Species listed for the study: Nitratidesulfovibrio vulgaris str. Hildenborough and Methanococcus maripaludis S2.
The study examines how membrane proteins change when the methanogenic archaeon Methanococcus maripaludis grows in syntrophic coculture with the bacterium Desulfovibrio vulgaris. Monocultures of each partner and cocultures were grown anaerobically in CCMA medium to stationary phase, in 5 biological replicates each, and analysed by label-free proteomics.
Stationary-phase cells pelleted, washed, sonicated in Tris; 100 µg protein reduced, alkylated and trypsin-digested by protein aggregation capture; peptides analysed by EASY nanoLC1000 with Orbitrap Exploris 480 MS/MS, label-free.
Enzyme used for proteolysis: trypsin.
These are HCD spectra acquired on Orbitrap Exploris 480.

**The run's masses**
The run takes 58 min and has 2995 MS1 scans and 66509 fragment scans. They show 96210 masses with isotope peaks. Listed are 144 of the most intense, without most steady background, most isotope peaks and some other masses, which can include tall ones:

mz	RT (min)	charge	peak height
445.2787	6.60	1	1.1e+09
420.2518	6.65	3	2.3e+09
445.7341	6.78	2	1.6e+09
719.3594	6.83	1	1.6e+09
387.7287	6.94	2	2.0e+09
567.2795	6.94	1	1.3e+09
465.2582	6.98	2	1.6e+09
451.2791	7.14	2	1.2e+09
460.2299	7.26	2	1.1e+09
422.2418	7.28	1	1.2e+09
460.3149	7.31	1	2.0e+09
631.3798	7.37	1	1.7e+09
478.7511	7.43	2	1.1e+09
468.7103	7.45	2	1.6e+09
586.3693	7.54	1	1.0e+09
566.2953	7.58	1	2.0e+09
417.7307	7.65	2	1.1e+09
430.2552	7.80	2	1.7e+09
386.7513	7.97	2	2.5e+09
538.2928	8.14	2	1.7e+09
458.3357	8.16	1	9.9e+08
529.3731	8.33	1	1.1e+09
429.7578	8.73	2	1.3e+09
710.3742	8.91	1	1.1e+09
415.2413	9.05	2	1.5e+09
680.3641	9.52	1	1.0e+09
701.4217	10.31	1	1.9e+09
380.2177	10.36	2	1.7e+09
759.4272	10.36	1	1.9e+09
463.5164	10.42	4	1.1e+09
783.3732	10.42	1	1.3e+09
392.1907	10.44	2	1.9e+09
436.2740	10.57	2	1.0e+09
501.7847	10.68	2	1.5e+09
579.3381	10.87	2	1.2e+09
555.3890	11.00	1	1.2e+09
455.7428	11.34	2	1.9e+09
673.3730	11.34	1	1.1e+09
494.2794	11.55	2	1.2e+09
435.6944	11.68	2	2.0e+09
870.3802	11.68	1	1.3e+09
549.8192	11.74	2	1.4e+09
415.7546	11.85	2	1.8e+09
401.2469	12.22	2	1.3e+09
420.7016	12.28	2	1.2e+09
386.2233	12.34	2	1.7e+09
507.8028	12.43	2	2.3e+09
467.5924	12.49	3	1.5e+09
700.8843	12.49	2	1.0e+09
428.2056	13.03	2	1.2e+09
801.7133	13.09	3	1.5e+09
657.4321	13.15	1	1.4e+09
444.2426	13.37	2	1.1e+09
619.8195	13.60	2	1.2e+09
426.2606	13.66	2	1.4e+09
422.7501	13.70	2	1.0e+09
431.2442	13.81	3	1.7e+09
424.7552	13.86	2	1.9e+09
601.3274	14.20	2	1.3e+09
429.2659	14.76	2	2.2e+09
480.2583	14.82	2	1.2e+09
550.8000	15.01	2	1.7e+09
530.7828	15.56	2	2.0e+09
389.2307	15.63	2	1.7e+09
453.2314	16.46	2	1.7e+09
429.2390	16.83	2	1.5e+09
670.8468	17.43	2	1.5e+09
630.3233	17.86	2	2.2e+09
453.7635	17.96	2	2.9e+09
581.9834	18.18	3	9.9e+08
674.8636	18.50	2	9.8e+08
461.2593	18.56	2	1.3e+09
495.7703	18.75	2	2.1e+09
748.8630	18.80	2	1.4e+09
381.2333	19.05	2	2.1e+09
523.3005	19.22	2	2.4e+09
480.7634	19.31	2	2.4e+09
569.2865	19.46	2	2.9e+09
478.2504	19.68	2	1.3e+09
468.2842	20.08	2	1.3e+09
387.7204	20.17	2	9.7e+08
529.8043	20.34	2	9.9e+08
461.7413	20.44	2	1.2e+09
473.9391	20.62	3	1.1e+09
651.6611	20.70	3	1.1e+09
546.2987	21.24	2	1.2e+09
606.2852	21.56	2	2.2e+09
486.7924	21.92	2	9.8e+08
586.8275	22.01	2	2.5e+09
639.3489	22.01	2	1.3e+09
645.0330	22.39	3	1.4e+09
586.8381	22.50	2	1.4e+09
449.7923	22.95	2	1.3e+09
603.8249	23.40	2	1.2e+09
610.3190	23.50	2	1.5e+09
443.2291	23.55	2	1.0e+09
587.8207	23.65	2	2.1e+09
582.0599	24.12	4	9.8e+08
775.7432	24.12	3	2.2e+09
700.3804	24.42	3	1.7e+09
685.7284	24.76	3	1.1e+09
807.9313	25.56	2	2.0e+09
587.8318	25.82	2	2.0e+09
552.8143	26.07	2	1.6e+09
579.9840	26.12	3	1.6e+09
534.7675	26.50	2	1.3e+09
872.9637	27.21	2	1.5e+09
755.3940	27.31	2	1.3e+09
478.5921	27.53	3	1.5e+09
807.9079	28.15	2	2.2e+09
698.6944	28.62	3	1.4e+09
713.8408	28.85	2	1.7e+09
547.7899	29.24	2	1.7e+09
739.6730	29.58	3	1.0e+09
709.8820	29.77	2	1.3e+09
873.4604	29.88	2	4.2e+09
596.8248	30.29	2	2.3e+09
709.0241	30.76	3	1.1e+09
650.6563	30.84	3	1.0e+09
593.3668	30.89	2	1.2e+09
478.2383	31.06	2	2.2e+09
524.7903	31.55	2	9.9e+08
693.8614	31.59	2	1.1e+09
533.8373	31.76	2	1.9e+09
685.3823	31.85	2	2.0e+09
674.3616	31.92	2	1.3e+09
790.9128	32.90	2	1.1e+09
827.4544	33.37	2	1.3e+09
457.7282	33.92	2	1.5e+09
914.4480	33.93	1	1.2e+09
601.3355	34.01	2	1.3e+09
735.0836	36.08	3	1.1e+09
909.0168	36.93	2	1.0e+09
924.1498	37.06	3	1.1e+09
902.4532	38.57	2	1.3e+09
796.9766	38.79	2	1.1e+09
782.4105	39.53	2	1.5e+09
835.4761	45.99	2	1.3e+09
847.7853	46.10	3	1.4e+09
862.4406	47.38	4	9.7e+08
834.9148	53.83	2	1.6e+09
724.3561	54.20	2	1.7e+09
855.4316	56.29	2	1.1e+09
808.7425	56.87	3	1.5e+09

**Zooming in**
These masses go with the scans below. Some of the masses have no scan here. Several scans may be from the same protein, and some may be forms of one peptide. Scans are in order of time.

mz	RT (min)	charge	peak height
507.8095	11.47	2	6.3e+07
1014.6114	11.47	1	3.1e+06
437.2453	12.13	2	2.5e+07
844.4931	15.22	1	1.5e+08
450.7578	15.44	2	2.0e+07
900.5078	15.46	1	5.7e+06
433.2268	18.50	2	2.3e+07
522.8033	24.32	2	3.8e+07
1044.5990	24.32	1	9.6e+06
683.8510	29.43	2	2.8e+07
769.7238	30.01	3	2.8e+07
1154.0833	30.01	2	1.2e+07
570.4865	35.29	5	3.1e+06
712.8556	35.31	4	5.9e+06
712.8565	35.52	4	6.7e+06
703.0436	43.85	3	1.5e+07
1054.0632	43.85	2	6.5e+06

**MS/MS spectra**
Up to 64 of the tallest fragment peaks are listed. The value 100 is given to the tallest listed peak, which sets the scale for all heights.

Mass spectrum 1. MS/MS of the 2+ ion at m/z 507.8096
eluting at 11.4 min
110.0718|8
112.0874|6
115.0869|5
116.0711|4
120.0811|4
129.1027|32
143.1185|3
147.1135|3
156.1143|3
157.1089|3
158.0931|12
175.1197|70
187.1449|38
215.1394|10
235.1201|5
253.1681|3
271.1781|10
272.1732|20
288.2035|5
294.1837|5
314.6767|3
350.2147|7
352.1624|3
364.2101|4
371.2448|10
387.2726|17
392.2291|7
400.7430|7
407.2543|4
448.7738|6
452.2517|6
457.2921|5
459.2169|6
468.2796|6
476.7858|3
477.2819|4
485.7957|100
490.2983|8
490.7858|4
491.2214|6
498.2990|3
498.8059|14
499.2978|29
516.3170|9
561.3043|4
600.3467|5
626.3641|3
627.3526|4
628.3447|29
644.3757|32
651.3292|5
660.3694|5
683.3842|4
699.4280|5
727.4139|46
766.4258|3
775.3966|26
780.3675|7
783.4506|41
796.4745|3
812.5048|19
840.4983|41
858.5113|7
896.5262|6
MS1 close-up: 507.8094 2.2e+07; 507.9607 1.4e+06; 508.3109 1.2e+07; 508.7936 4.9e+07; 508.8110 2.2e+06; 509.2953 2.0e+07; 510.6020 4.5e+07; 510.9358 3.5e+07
Peak identities:
* 175.1197 = y1 +R
* 288.2035 = y2 +I
* 387.2726 = y3 +V
* 516.3170 = y4 +E
* 644.3757 = y5 +Q
* 400.7430 = y6^2 +R
* 215.1394 = b2 +TL
* 371.2448 = b3 +R
* 499.2978 = b4 +Q
* 628.3447 = b5 +E
* 314.6767 = b5^2
* 727.4139 = b6 +V
* 364.2101 = b6^2
* 840.4983 = b7 +I
* 157.1089 = y1-18
* 158.0931 = y1-17
* 271.1781 = y2-17
* 626.3641 = y5-18
* 627.3526 = y5-17
* 783.4506 = y6-17
* 392.2291 = y6-17^2
* 448.7738 = y7-17^2
* 187.1449 = a2
* 600.3467 = a5
* 812.5048 = a7
* 498.8059 = prec-18^2
* 112.0874 = immonium R-17
Candidate sequences:
  TLRQEVIR [very high]
Protein: Acetyl-coenzyme A carboxylase carboxyl transferase subunits beta/alpha (DVU_2225, Q729X2, Nitratidesulfovibrio vulgaris)

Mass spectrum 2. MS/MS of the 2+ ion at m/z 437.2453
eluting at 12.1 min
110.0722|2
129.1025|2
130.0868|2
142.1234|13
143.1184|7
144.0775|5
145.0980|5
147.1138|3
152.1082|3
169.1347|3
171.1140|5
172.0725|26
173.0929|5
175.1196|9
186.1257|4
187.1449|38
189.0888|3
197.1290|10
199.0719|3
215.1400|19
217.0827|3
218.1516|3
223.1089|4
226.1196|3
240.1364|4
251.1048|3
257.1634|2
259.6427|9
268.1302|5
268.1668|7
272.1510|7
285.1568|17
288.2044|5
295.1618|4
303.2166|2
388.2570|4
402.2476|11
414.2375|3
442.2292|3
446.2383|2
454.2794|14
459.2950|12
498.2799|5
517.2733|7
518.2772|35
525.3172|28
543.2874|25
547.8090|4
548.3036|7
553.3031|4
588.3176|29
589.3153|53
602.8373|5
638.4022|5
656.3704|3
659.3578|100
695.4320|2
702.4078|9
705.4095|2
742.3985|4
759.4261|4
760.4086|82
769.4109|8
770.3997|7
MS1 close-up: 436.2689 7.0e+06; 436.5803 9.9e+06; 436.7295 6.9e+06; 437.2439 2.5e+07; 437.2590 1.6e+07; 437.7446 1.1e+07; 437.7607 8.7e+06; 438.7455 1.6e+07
Peak identities:
* 175.1196 = y1 +R
* 288.2044 = y2 +L
* 402.2476 = y3 +N
* 517.2733 = y4 +D
* 588.3176 = y5 +A
* 659.3578 = y6 +A
* 760.4086 = y7 +T
* 215.1400 = b2 +IT
* 742.3985 = y7-18
* 197.1290 = b2-18
* 268.1668 = b3-18
* 187.1449 = a2
* 145.0980 = internal-TA-28
* 173.0929 = internal-TA
Candidate sequences:
  ITAADNLR [very high]
Protein: Acetyl-coenzyme A carboxylase carboxyl transferase subunits beta/alpha (DVU_2225, Q729X2, Nitratidesulfovibrio vulgaris)
Another precursor seems to contribute: NGIAPM(ox)VR, charge 2, m/z 437.24; its peaks: b2 172.0725, b3 285.1568, y4 518.2772, y5 589.3153, y7 759.4261

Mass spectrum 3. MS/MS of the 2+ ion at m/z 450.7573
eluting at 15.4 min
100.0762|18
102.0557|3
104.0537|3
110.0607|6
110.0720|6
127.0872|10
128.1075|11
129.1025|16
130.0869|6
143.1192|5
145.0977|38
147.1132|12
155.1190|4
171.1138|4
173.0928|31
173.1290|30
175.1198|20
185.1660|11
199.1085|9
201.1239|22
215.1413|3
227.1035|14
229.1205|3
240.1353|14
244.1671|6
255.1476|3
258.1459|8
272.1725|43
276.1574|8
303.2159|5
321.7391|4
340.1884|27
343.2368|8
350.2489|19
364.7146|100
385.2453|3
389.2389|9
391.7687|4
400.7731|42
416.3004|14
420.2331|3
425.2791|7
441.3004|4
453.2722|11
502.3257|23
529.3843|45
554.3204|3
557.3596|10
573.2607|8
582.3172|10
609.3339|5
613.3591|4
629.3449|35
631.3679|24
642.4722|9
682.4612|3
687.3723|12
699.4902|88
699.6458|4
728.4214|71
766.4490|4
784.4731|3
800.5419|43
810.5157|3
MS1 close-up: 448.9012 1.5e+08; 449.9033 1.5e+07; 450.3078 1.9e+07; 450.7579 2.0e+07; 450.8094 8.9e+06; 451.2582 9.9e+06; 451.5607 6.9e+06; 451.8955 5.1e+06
Peak identities:
* 147.1132 = y1 +K
* 276.1574 = y2 +E
* 389.2389 = y3 +I
* 502.3257 = y4 +L
* 631.3679 = y5 +E
* 728.4214 = y6 +P
* 364.7146 = y6^2
* 173.0928 = b2 +AT
* 129.1025 = y1-18
* 130.0869 = y1-17
* 258.1459 = y2-18
* 613.3591 = y5-18
* 145.0977 = a2
* 340.1884 = internal-PEL
* 453.2722 = internal-PELI
* 582.3172 = internal-PELIE
* 102.0557 = immonium E
Candidate sequences:
  ATPELIEK [very high]
Protein: Acetyl-coenzyme A carboxylase carboxyl transferase subunits beta/alpha (DVU_2225, Q729X2, Nitratidesulfovibrio vulgaris)

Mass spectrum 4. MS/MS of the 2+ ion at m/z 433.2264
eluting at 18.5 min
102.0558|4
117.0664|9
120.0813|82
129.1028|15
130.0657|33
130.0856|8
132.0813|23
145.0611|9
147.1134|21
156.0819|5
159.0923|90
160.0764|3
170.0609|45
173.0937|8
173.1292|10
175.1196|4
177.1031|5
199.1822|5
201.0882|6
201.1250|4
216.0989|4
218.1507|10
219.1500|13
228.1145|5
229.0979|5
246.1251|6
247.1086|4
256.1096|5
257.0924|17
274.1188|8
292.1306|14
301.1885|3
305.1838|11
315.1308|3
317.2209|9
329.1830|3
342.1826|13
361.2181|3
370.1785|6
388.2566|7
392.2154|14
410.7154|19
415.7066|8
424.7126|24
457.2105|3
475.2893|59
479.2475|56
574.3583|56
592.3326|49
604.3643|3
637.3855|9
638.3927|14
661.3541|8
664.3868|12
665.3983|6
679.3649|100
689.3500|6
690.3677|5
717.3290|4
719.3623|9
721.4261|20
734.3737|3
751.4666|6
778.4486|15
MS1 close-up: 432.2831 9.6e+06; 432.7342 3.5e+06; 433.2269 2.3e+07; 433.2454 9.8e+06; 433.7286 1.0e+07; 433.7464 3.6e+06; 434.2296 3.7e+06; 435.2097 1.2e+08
Peak identities:
* 147.1134 = y1 +K
* 218.1507 = y2 +A
* 305.1838 = y3 +S
* 392.2154 = y4 +S
* 479.2475 = y5 +S
* 592.3326 = y6 +L
* 679.3649 = y7 +S
* 274.1188 = b2 +WS
* 129.1028 = y1-18
* 130.0856 = y1-17
* 201.1250 = y2-17
* 661.3541 = y7-18
* 256.1096 = b2-18
* 246.1251 = a2
* 424.7126 = prec-17^2
* 159.0923 = immonium W
Candidate sequences:
  WSLSSSAK [very high]
Protein: Acetyl-coenzyme A carboxylase carboxyl transferase subunits beta/alpha (DVU_2225, Q729X2, Nitratidesulfovibrio vulgaris)
Another precursor seems to contribute: SGFVSAGLK, charge 2, m/z 433.24; its peaks: b2 145.0611, b3 292.1306, y3 317.2209, y4 388.2566, y5 475.2893, y6 574.3583, y7 721.4261, y8 778.4486

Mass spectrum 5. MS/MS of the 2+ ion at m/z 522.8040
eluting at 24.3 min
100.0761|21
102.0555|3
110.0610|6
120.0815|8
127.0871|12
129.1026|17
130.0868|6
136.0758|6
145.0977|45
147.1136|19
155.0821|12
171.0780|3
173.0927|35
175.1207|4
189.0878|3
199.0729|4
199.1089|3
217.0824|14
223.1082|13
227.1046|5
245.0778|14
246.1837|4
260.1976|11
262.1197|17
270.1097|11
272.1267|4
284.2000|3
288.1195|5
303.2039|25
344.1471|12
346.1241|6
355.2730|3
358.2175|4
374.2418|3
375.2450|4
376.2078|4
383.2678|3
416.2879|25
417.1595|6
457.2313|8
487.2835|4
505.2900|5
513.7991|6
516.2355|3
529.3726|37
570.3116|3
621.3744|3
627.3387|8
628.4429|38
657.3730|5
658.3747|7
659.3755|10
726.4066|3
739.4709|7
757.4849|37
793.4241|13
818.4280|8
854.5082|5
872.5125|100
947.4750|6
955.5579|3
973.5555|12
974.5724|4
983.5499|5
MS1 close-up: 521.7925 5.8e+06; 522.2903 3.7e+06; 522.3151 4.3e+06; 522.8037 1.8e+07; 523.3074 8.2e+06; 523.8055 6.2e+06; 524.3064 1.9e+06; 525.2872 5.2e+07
Peak identities:
* 147.1136 = y1 +K
* 246.1837 = y2 +V
* 303.2039 = y3 +G
* 416.2879 = y4 +L
* 529.3726 = y5 +L
* 628.4429 = y6 +V
* 757.4849 = y7 +E
* 872.5125 = y8 +D
* 973.5555 = y9 +T
* 487.2835 = y9^2
* 173.0927 = b2 +AT
* 288.1195 = b3 +D
* 417.1595 = b4 +E
* 516.2355 = b5 +V
* 129.1026 = y1-18
* 130.0868 = y1-17
* 739.4709 = y7-18
* 854.5082 = y8-18
* 955.5579 = y9-18
* 155.0821 = b2-18
* 270.1097 = b3-18
* 145.0977 = a2
* 513.7991 = prec-18^2
* 189.0878 = internal-TD-28
* 199.0729 = internal-TD-18
* 217.0824 = internal-TD
* 245.0778 = internal-DE
* 284.2000 = internal-LLG
* 344.1471 = internal-DEV
* 346.1241 = internal-TDE
* 383.2678 = internal-VLLG
* 457.2313 = internal-DEVL
* 102.0555 = immonium E
Candidate sequences:
  ATDEVLLGVK [very high]
Protein: Acetyl-coenzyme A carboxylase carboxyl transferase subunits beta/alpha (DVU_2225, Q729X2, Nitratidesulfovibrio vulgaris)

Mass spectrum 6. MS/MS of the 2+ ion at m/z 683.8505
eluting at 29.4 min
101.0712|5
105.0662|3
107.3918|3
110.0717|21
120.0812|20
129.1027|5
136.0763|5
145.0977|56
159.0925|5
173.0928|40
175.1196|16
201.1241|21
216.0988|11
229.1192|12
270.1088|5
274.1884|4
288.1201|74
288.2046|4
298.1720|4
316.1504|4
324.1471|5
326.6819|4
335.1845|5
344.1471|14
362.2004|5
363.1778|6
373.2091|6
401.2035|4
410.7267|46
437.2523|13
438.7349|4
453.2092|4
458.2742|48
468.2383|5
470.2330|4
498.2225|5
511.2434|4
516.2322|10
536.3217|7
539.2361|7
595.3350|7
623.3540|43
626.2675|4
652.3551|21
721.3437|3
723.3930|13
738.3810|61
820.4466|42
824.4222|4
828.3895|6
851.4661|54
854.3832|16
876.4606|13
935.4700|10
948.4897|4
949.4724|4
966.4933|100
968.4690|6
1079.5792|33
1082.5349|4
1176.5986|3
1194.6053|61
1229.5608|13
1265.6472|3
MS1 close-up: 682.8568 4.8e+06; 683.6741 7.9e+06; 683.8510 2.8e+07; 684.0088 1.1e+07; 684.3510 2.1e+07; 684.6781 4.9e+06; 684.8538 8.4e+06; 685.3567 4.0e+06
Peak identities:
* 175.1196 = y1 +R
* 274.1884 = y2 +V
* 437.2523 = y3 +Y
* 536.3217 = y4 +V
* 623.3540 = y5 +S
* 738.3810 = y6 +D
* 851.4661 = y7 +L
* 966.4933 = y8 +D
* 1079.5792 = y9 +L
* 1194.6053 = y10 +D
* 1265.6472 = y11 +A
* 173.0928 = b2 +TA
* 288.1201 = b3 +D
* 401.2035 = b4 +L
* 516.2322 = b5 +D
* 948.4897 = y8-18
* 949.4724 = y8-17
* 1176.5986 = y10-18
* 270.1088 = b3-18
* 498.2225 = b5-18
* 145.0977 = a2
* 373.2091 = a4
* 201.1241 = internal-DL-28
* 229.1192 = internal-DL
* 316.1504 = internal-LDS
* 344.1471 = internal-DLD
* 136.0763 = immonium Y
Candidate sequences:
  TADLDLDSVYVR [very high]
Protein: Acetyl-coenzyme A carboxylase carboxyl transferase subunits beta/alpha (DVU_2225, Q729X2, Nitratidesulfovibrio vulgaris)
Another precursor seems to contribute: SQWHSLDLFDPAGHPVSR, charge 3, m/z 683.68; its peaks: b2 216.0988, y4 458.2742, b4 539.2361, y5 595.3350, b5 626.2675, y6 652.3551, y7 723.3930, y8 820.4466, b7 854.3832, y9 935.4700, b10 1229.5608

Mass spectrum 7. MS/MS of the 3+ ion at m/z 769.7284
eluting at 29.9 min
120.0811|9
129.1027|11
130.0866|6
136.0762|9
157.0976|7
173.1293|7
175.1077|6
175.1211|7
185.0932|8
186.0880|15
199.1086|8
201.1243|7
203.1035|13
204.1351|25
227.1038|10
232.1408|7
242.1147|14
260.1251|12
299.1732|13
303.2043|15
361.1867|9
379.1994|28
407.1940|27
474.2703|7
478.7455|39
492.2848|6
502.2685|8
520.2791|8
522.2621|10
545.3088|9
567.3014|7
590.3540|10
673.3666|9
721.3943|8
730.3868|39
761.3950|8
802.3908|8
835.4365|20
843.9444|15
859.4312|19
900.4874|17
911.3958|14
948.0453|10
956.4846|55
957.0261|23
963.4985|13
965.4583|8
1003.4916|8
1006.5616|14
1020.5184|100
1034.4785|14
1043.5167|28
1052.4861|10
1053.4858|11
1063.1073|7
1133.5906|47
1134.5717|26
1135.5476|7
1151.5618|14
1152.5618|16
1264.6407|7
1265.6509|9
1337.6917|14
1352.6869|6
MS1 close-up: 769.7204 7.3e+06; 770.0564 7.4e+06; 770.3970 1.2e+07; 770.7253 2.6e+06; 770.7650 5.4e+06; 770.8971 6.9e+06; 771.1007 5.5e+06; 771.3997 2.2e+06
Peak identities:
* 175.1211 = y1 +R
* 232.1408 = y2 +G
* 361.1867 = y3 +E
* 474.2703 = y4 +I
* 545.3088 = y5 +A
* 673.3666 = y7 +GA
* 730.3868 = y8 +G
* 859.4312 = y9 +E
* 956.4846 = y10 +P
* 478.7455 = y10^2
* 1043.5167 = y11 +S
* 522.2621 = y11^2
* 802.3908 = b7
* 965.4583 = b8 +Y
* 1052.4861 = b9 +S
* 1151.5618 = b10 +V
* 1264.6407 = b11 +I
* 1034.4785 = b9-18
* 186.0880 = internal-GGA
* 136.0762 = immonium Y
* 1053.4858 = b9 M+1
* 1152.5618 = b10 M+1
* 1265.6509 = b11 M+1
Candidate sequences:
  LMLSHGYYSVISPEGGAAIEGR [very high]
Protein: Acetyl-coenzyme A carboxylase carboxyl transferase subunits beta/alpha (DVU_2225, Q729X2, Nitratidesulfovibrio vulgaris)

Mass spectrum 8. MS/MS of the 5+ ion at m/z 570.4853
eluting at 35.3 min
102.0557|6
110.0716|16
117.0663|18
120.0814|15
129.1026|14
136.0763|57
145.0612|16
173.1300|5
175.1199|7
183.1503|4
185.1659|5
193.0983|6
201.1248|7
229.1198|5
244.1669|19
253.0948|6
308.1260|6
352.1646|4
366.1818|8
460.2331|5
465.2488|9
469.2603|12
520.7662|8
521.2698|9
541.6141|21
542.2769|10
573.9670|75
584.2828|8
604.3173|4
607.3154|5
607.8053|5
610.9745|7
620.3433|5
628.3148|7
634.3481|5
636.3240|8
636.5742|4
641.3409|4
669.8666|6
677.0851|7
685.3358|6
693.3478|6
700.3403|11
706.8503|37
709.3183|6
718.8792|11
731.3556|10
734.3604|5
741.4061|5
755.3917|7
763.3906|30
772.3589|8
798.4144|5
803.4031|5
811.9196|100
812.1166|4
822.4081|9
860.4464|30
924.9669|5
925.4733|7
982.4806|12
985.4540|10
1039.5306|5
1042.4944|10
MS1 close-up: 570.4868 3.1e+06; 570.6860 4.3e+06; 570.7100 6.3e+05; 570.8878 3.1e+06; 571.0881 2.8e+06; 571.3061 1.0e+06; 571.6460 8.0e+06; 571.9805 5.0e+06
Peak identities:
* 175.1199 = y1 +R
* 469.2603 = y3 +FF
* 584.2828 = y4 +D
* 731.3556 = y5 +F
* 366.1818 = y5^2
* 706.8503 = y11^2
* 763.3906 = y12^2 +L
* 811.9196 = y13^2 +P
* 541.6141 = y13^3
* 860.4464 = y14^2 +P
* 573.9670 = y14^3
* 924.9669 = y15^2 +E
* 982.4806 = y16^2 +D
* 145.0612 = b2 +SG
* 308.1260 = b3 +Y
* 772.3589 = b7
* 803.4031 = y13-17^2
* 117.0663 = a2
* 201.1248 = internal-ID-28
* 229.1198 = internal-ID
* 253.0948 = internal-DH
* 352.1646 = internal-DHV
* 465.2488 = internal-IDHV
* 102.0557 = immonium E
* 110.0716 = immonium H
* 120.0814 = immonium F
* 136.0763 = immonium Y
* 925.4733 = y15^2 M+1
Candidate sequences:
  SGYIDHVIDEPPLGARPYHFDFFR [very high]
Protein: Acetyl-coenzyme A carboxylase carboxyl transferase subunits beta/alpha (DVU_2225, Q729X2, Nitratidesulfovibrio vulgaris)

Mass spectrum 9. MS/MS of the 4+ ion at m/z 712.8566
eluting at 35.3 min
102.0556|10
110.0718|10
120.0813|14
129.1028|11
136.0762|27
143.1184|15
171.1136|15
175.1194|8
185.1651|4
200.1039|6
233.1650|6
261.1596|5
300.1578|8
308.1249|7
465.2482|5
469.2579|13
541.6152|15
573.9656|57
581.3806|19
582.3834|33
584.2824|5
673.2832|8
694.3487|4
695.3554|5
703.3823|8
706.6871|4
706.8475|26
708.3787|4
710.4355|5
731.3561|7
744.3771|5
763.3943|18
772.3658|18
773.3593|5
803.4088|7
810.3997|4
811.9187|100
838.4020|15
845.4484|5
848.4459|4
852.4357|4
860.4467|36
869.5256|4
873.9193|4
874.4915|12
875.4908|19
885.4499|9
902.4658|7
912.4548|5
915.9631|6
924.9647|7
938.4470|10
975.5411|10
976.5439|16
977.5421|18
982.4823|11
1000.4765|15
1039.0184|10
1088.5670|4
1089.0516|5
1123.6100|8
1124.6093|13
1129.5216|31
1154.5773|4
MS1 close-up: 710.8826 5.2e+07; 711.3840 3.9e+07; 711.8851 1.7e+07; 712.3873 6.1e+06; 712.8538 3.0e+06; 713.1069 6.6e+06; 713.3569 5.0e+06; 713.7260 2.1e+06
The same neutral mass as scan 8, at another charge and at about the same time. The peaks in common include that scan's y11^2, y12^2, y13^2, y13^3, y14^2, y14^3, y15^2 and y16^2.
Peak identities:
* 175.1194 = y1 +R
* 469.2579 = y3 +FF
* 584.2824 = y4 +D
* 731.3561 = y5 +F
* 706.8475 = y11^2
* 763.3943 = y12^2 +L
* 811.9187 = y13^2 +P
* 541.6152 = y13^3
* 860.4467 = y14^2 +P
* 573.9656 = y14^3
* 924.9647 = y15^2 +E
* 982.4823 = y16^2 +D
* 1039.0184 = y17^2 +I
* 1088.5670 = y18^2 +V
* 308.1249 = b3 +SGY
* 772.3658 = b7
* 885.4499 = b8 +I
* 1000.4765 = b9 +D
* 1129.5216 = b10 +E
* 706.6871 = b19^3
* 803.4088 = y13-17^2
* 915.9631 = y15-18^2
* 143.1184 = internal-LG-28
* 171.1136 = internal-LG
* 465.2482 = internal-IDHV
* 102.0556 = immonium E
* 110.0718 = immonium H
* 120.0813 = immonium F
* 136.0762 = immonium Y
Candidate sequences:
  SGYIDHVIDEPPLGARPYHFDFFR [very high]
Protein: Acetyl-coenzyme A carboxylase carboxyl transferase subunits beta/alpha (DVU_2225, Q729X2, Nitratidesulfovibrio vulgaris)

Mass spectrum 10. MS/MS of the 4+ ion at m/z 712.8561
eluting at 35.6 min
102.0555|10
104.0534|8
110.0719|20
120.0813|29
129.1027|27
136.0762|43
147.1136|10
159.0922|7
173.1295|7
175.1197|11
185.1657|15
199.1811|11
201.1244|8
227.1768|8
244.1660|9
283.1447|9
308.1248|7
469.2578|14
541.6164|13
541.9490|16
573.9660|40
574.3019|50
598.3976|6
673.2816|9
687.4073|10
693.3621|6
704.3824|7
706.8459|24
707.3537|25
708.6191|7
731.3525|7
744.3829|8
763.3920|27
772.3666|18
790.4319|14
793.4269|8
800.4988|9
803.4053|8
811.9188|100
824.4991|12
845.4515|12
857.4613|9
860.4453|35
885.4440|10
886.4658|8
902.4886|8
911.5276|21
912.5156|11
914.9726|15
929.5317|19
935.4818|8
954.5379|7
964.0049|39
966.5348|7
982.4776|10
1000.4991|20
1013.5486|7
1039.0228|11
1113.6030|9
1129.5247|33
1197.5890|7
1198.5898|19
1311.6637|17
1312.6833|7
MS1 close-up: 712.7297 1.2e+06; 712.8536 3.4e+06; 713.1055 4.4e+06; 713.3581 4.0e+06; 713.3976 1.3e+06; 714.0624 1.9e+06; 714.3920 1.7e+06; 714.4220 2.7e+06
The same precursor as scan 9 and at about the same time. Recurring here: that scan's y11^2, y12^2, y13^2, y13^3, y14^2, y14^3, y16^2 and y17^2.
Peak identities:
* 175.1197 = y1 +R
* 469.2578 = y3 +FF
* 731.3525 = y5 +FD
* 706.8459 = y11^2
* 763.3920 = y12^2 +L
* 811.9188 = y13^2 +P
* 541.6164 = y13^3
* 860.4453 = y14^2 +P
* 573.9660 = y14^3
* 982.4776 = y16^2 +DE
* 1039.0228 = y17^2 +I
* 308.1248 = b3 +SGY
* 772.3666 = b7
* 885.4440 = b8 +I
* 1129.5247 = b10 +DE
* 574.3019 = b16^3
* 803.4053 = y13-17^2
* 857.4613 = a8
* 102.0555 = immonium E
* 110.0719 = immonium H
* 120.0813 = immonium F
* 136.0762 = immonium Y
* 541.9490 = y13^3 M+1
* 707.3537 = y11^2 M+1
Candidate sequences:
  SGYIDHVIDEPPLGARPYHFDFFR [very high]
Protein: Acetyl-coenzyme A carboxylase carboxyl transferase subunits beta/alpha (DVU_2225, Q729X2, Nitratidesulfovibrio vulgaris)

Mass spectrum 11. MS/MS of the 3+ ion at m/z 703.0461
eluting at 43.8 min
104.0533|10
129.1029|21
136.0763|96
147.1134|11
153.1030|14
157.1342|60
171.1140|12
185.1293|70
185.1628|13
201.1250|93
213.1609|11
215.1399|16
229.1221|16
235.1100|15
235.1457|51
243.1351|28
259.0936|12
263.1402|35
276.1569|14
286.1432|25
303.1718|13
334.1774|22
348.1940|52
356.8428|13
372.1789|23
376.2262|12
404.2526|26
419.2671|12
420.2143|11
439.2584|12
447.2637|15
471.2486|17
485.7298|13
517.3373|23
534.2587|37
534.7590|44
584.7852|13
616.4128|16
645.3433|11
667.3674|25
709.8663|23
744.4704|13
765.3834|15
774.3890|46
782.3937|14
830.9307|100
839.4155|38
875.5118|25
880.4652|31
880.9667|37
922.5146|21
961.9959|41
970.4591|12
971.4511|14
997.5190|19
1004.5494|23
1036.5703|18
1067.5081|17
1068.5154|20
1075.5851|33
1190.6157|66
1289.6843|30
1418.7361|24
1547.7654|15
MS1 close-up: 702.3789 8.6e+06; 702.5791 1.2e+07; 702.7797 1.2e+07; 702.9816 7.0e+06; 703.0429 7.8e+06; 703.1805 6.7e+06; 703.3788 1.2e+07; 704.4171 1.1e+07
Peak identities:
* 147.1134 = y1 +K
* 276.1569 = y2 +E
* 404.2526 = y3 +K
* 517.3373 = y4 +L
* 616.4128 = y5 +V
* 744.4704 = y6 +Q
* 875.5118 = y7 +M
* 1004.5494 = y8 +E
* 1075.5851 = y9 +A
* 1190.6157 = y10 +D
* 1289.6843 = y11 +V
* 645.3433 = y11^2
* 1418.7361 = y12 +E
* 709.8663 = y12^2
* 1547.7654 = y13 +E
* 774.3890 = y13^2
* 830.9307 = y14^2 +L
* 880.4652 = y15^2 +V
* 961.9959 = y16^2 +Y
* 997.5190 = y17^2 +A
* 185.1293 = b2 +IA
* 348.1940 = b3 +Y
* 447.2637 = b4 +V
* 129.1029 = y1-18
* 765.3834 = y13-18^2
* 157.1342 = a2
* 419.2671 = a4
* 213.1609 = internal-VL
* 215.1399 = internal-LE-28
* 235.1100 = internal-AY
* 235.1457 = internal-YV-28
* 243.1351 = internal-LE
* 259.0936 = internal-EE
* 263.1402 = internal-YV
* 286.1432 = internal-VDA
* 334.1774 = internal-AYV
* 372.1789 = internal-LEE
* 376.2262 = internal-YVL
* 471.2486 = internal-VLEE
* 104.0533 = immonium M
* 136.0763 = immonium Y
* 880.9667 = y15^2 M+1
Candidate sequences:
  IAYVLEEVDAEMQVLKEK [very high]
Protein: Acetyl-coenzyme A carboxylase carboxyl transferase subunits beta/alpha (DVU_2225, Q729X2, Nitratidesulfovibrio vulgaris)

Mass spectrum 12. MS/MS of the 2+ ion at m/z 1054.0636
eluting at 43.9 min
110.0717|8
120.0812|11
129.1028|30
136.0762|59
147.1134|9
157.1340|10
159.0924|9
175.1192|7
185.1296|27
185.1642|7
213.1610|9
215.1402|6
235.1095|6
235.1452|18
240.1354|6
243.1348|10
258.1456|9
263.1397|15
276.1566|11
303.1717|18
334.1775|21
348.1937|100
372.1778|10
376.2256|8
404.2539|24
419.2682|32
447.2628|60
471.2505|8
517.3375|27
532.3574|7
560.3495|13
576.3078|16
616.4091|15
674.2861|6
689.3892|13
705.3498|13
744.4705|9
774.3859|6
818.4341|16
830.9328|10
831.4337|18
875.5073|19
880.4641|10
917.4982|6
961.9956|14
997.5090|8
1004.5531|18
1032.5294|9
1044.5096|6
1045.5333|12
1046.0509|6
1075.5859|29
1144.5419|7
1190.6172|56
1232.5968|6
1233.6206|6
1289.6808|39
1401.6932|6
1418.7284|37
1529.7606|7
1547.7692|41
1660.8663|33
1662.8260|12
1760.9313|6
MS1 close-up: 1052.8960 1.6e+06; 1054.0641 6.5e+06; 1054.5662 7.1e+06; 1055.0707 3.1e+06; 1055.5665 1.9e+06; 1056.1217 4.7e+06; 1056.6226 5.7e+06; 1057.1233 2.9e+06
The same neutral mass as scan 11, in a different charge state and at about the same time. The peaks in common include scan 11's y11, y12, y13, y13^2, y14^2, y15^2, y16^2 and y17^2.
Peak identities:
* 147.1134 = y1 +K
* 276.1566 = y2 +E
* 404.2539 = y3 +K
* 517.3375 = y4 +L
* 616.4091 = y5 +V
* 744.4705 = y6 +Q
* 875.5073 = y7 +M
* 1004.5531 = y8 +E
* 1075.5859 = y9 +A
* 1190.6172 = y10 +D
* 1289.6808 = y11 +V
* 1418.7284 = y12 +E
* 1547.7692 = y13 +E
* 774.3859 = y13^2
* 1660.8663 = y14 +L
* 830.9328 = y14^2
* 880.4641 = y15^2 +V
* 961.9956 = y16^2 +Y
* 997.5090 = y17^2 +A
* 185.1296 = b2 +IA
* 348.1937 = b3 +Y
* 447.2628 = b4 +V
* 560.3495 = b5 +L
* 689.3892 = b6 +E
* 818.4341 = b7 +E
* 917.4982 = b8 +V
* 1032.5294 = b9 +D
* 1232.5968 = b11 +AE
* 129.1028 = y1-18
* 258.1456 = y2-18
* 1401.6932 = y12-17
* 1529.7606 = y13-18
* 157.1340 = a2
* 419.2682 = a4
* 1045.5333 = prec-17^2
* 185.1642 = internal-VL-28
* 213.1610 = internal-VL
* 215.1402 = internal-LE-28
* 235.1095 = internal-AY
* 235.1452 = internal-YV-28
* 243.1348 = internal-LE
* 263.1397 = internal-YV
* 334.1775 = internal-AYV
* 372.1778 = internal-LEE
* 376.2256 = internal-YVL
* 471.2505 = internal-VLEE
* 136.0762 = immonium Y
* 831.4337 = y14^2 M+1
Candidate sequences:
  IAYVLEEVDAEMQVLKEK [very high]
Protein: Acetyl-coenzyme A carboxylase carboxyl transferase subunits beta/alpha (DVU_2225, Q729X2, Nitratidesulfovibrio vulgaris)

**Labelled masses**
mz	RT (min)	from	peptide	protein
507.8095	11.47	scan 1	TLRQEVIR	Acetyl-coenzyme A carboxylase carboxyl transferase subunits beta/alpha (Q729X2)
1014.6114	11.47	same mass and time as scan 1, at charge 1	TLRQEVIR	Acetyl-coenzyme A carboxylase carboxyl transferase subunits beta/alpha (Q729X2)
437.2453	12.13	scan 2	ITAADNLR	Acetyl-coenzyme A carboxylase carboxyl transferase subunits beta/alpha (Q729X2)
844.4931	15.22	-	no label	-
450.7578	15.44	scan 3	ATPELIEK	Acetyl-coenzyme A carboxylase carboxyl transferase subunits beta/alpha (Q729X2)
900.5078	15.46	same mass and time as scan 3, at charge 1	ATPELIEK	Acetyl-coenzyme A carboxylase carboxyl transferase subunits beta/alpha (Q729X2)
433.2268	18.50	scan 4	WSLSSSAK	Acetyl-coenzyme A carboxylase carboxyl transferase subunits beta/alpha (Q729X2)
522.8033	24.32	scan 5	ATDEVLLGVK	Acetyl-coenzyme A carboxylase carboxyl transferase subunits beta/alpha (Q729X2)
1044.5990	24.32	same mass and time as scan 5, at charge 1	ATDEVLLGVK	Acetyl-coenzyme A carboxylase carboxyl transferase subunits beta/alpha (Q729X2)
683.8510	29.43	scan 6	TADLDLDSVYVR	Acetyl-coenzyme A carboxylase carboxyl transferase subunits beta/alpha (Q729X2)
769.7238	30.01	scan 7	LMLSHGYYSVISPEGGAAIEGR	Acetyl-coenzyme A carboxylase carboxyl transferase subunits beta/alpha (Q729X2)
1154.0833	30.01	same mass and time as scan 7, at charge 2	LMLSHGYYSVISPEGGAAIEGR	Acetyl-coenzyme A carboxylase carboxyl transferase subunits beta/alpha (Q729X2)
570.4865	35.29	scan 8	SGYIDHVIDEPPLGARPYHFDFFR	Acetyl-coenzyme A carboxylase carboxyl transferase subunits beta/alpha (Q729X2)
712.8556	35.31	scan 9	SGYIDHVIDEPPLGARPYHFDFFR	Acetyl-coenzyme A carboxylase carboxyl transferase subunits beta/alpha (Q729X2)
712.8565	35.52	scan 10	SGYIDHVIDEPPLGARPYHFDFFR	Acetyl-coenzyme A carboxylase carboxyl transferase subunits beta/alpha (Q729X2)
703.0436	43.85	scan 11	IAYVLEEVDAEMQVLKEK	Acetyl-coenzyme A carboxylase carboxyl transferase subunits beta/alpha (Q729X2)
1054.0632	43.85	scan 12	IAYVLEEVDAEMQVLKEK	Acetyl-coenzyme A carboxylase carboxyl transferase subunits beta/alpha (Q729X2)

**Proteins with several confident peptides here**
- Scans 1, 2, 3, 4, 5, 6, 7, 8, 9, 10, 11 and 12: 9 peptides of Acetyl-coenzyme A carboxylase carboxyl transferase subunits beta/alpha (DVU_2225, Q729X2, Nitratidesulfovibrio vulgaris). These scans cover residues 234-255, 262-269, 276-325, 341-360 and 416-433 of its 751 residues.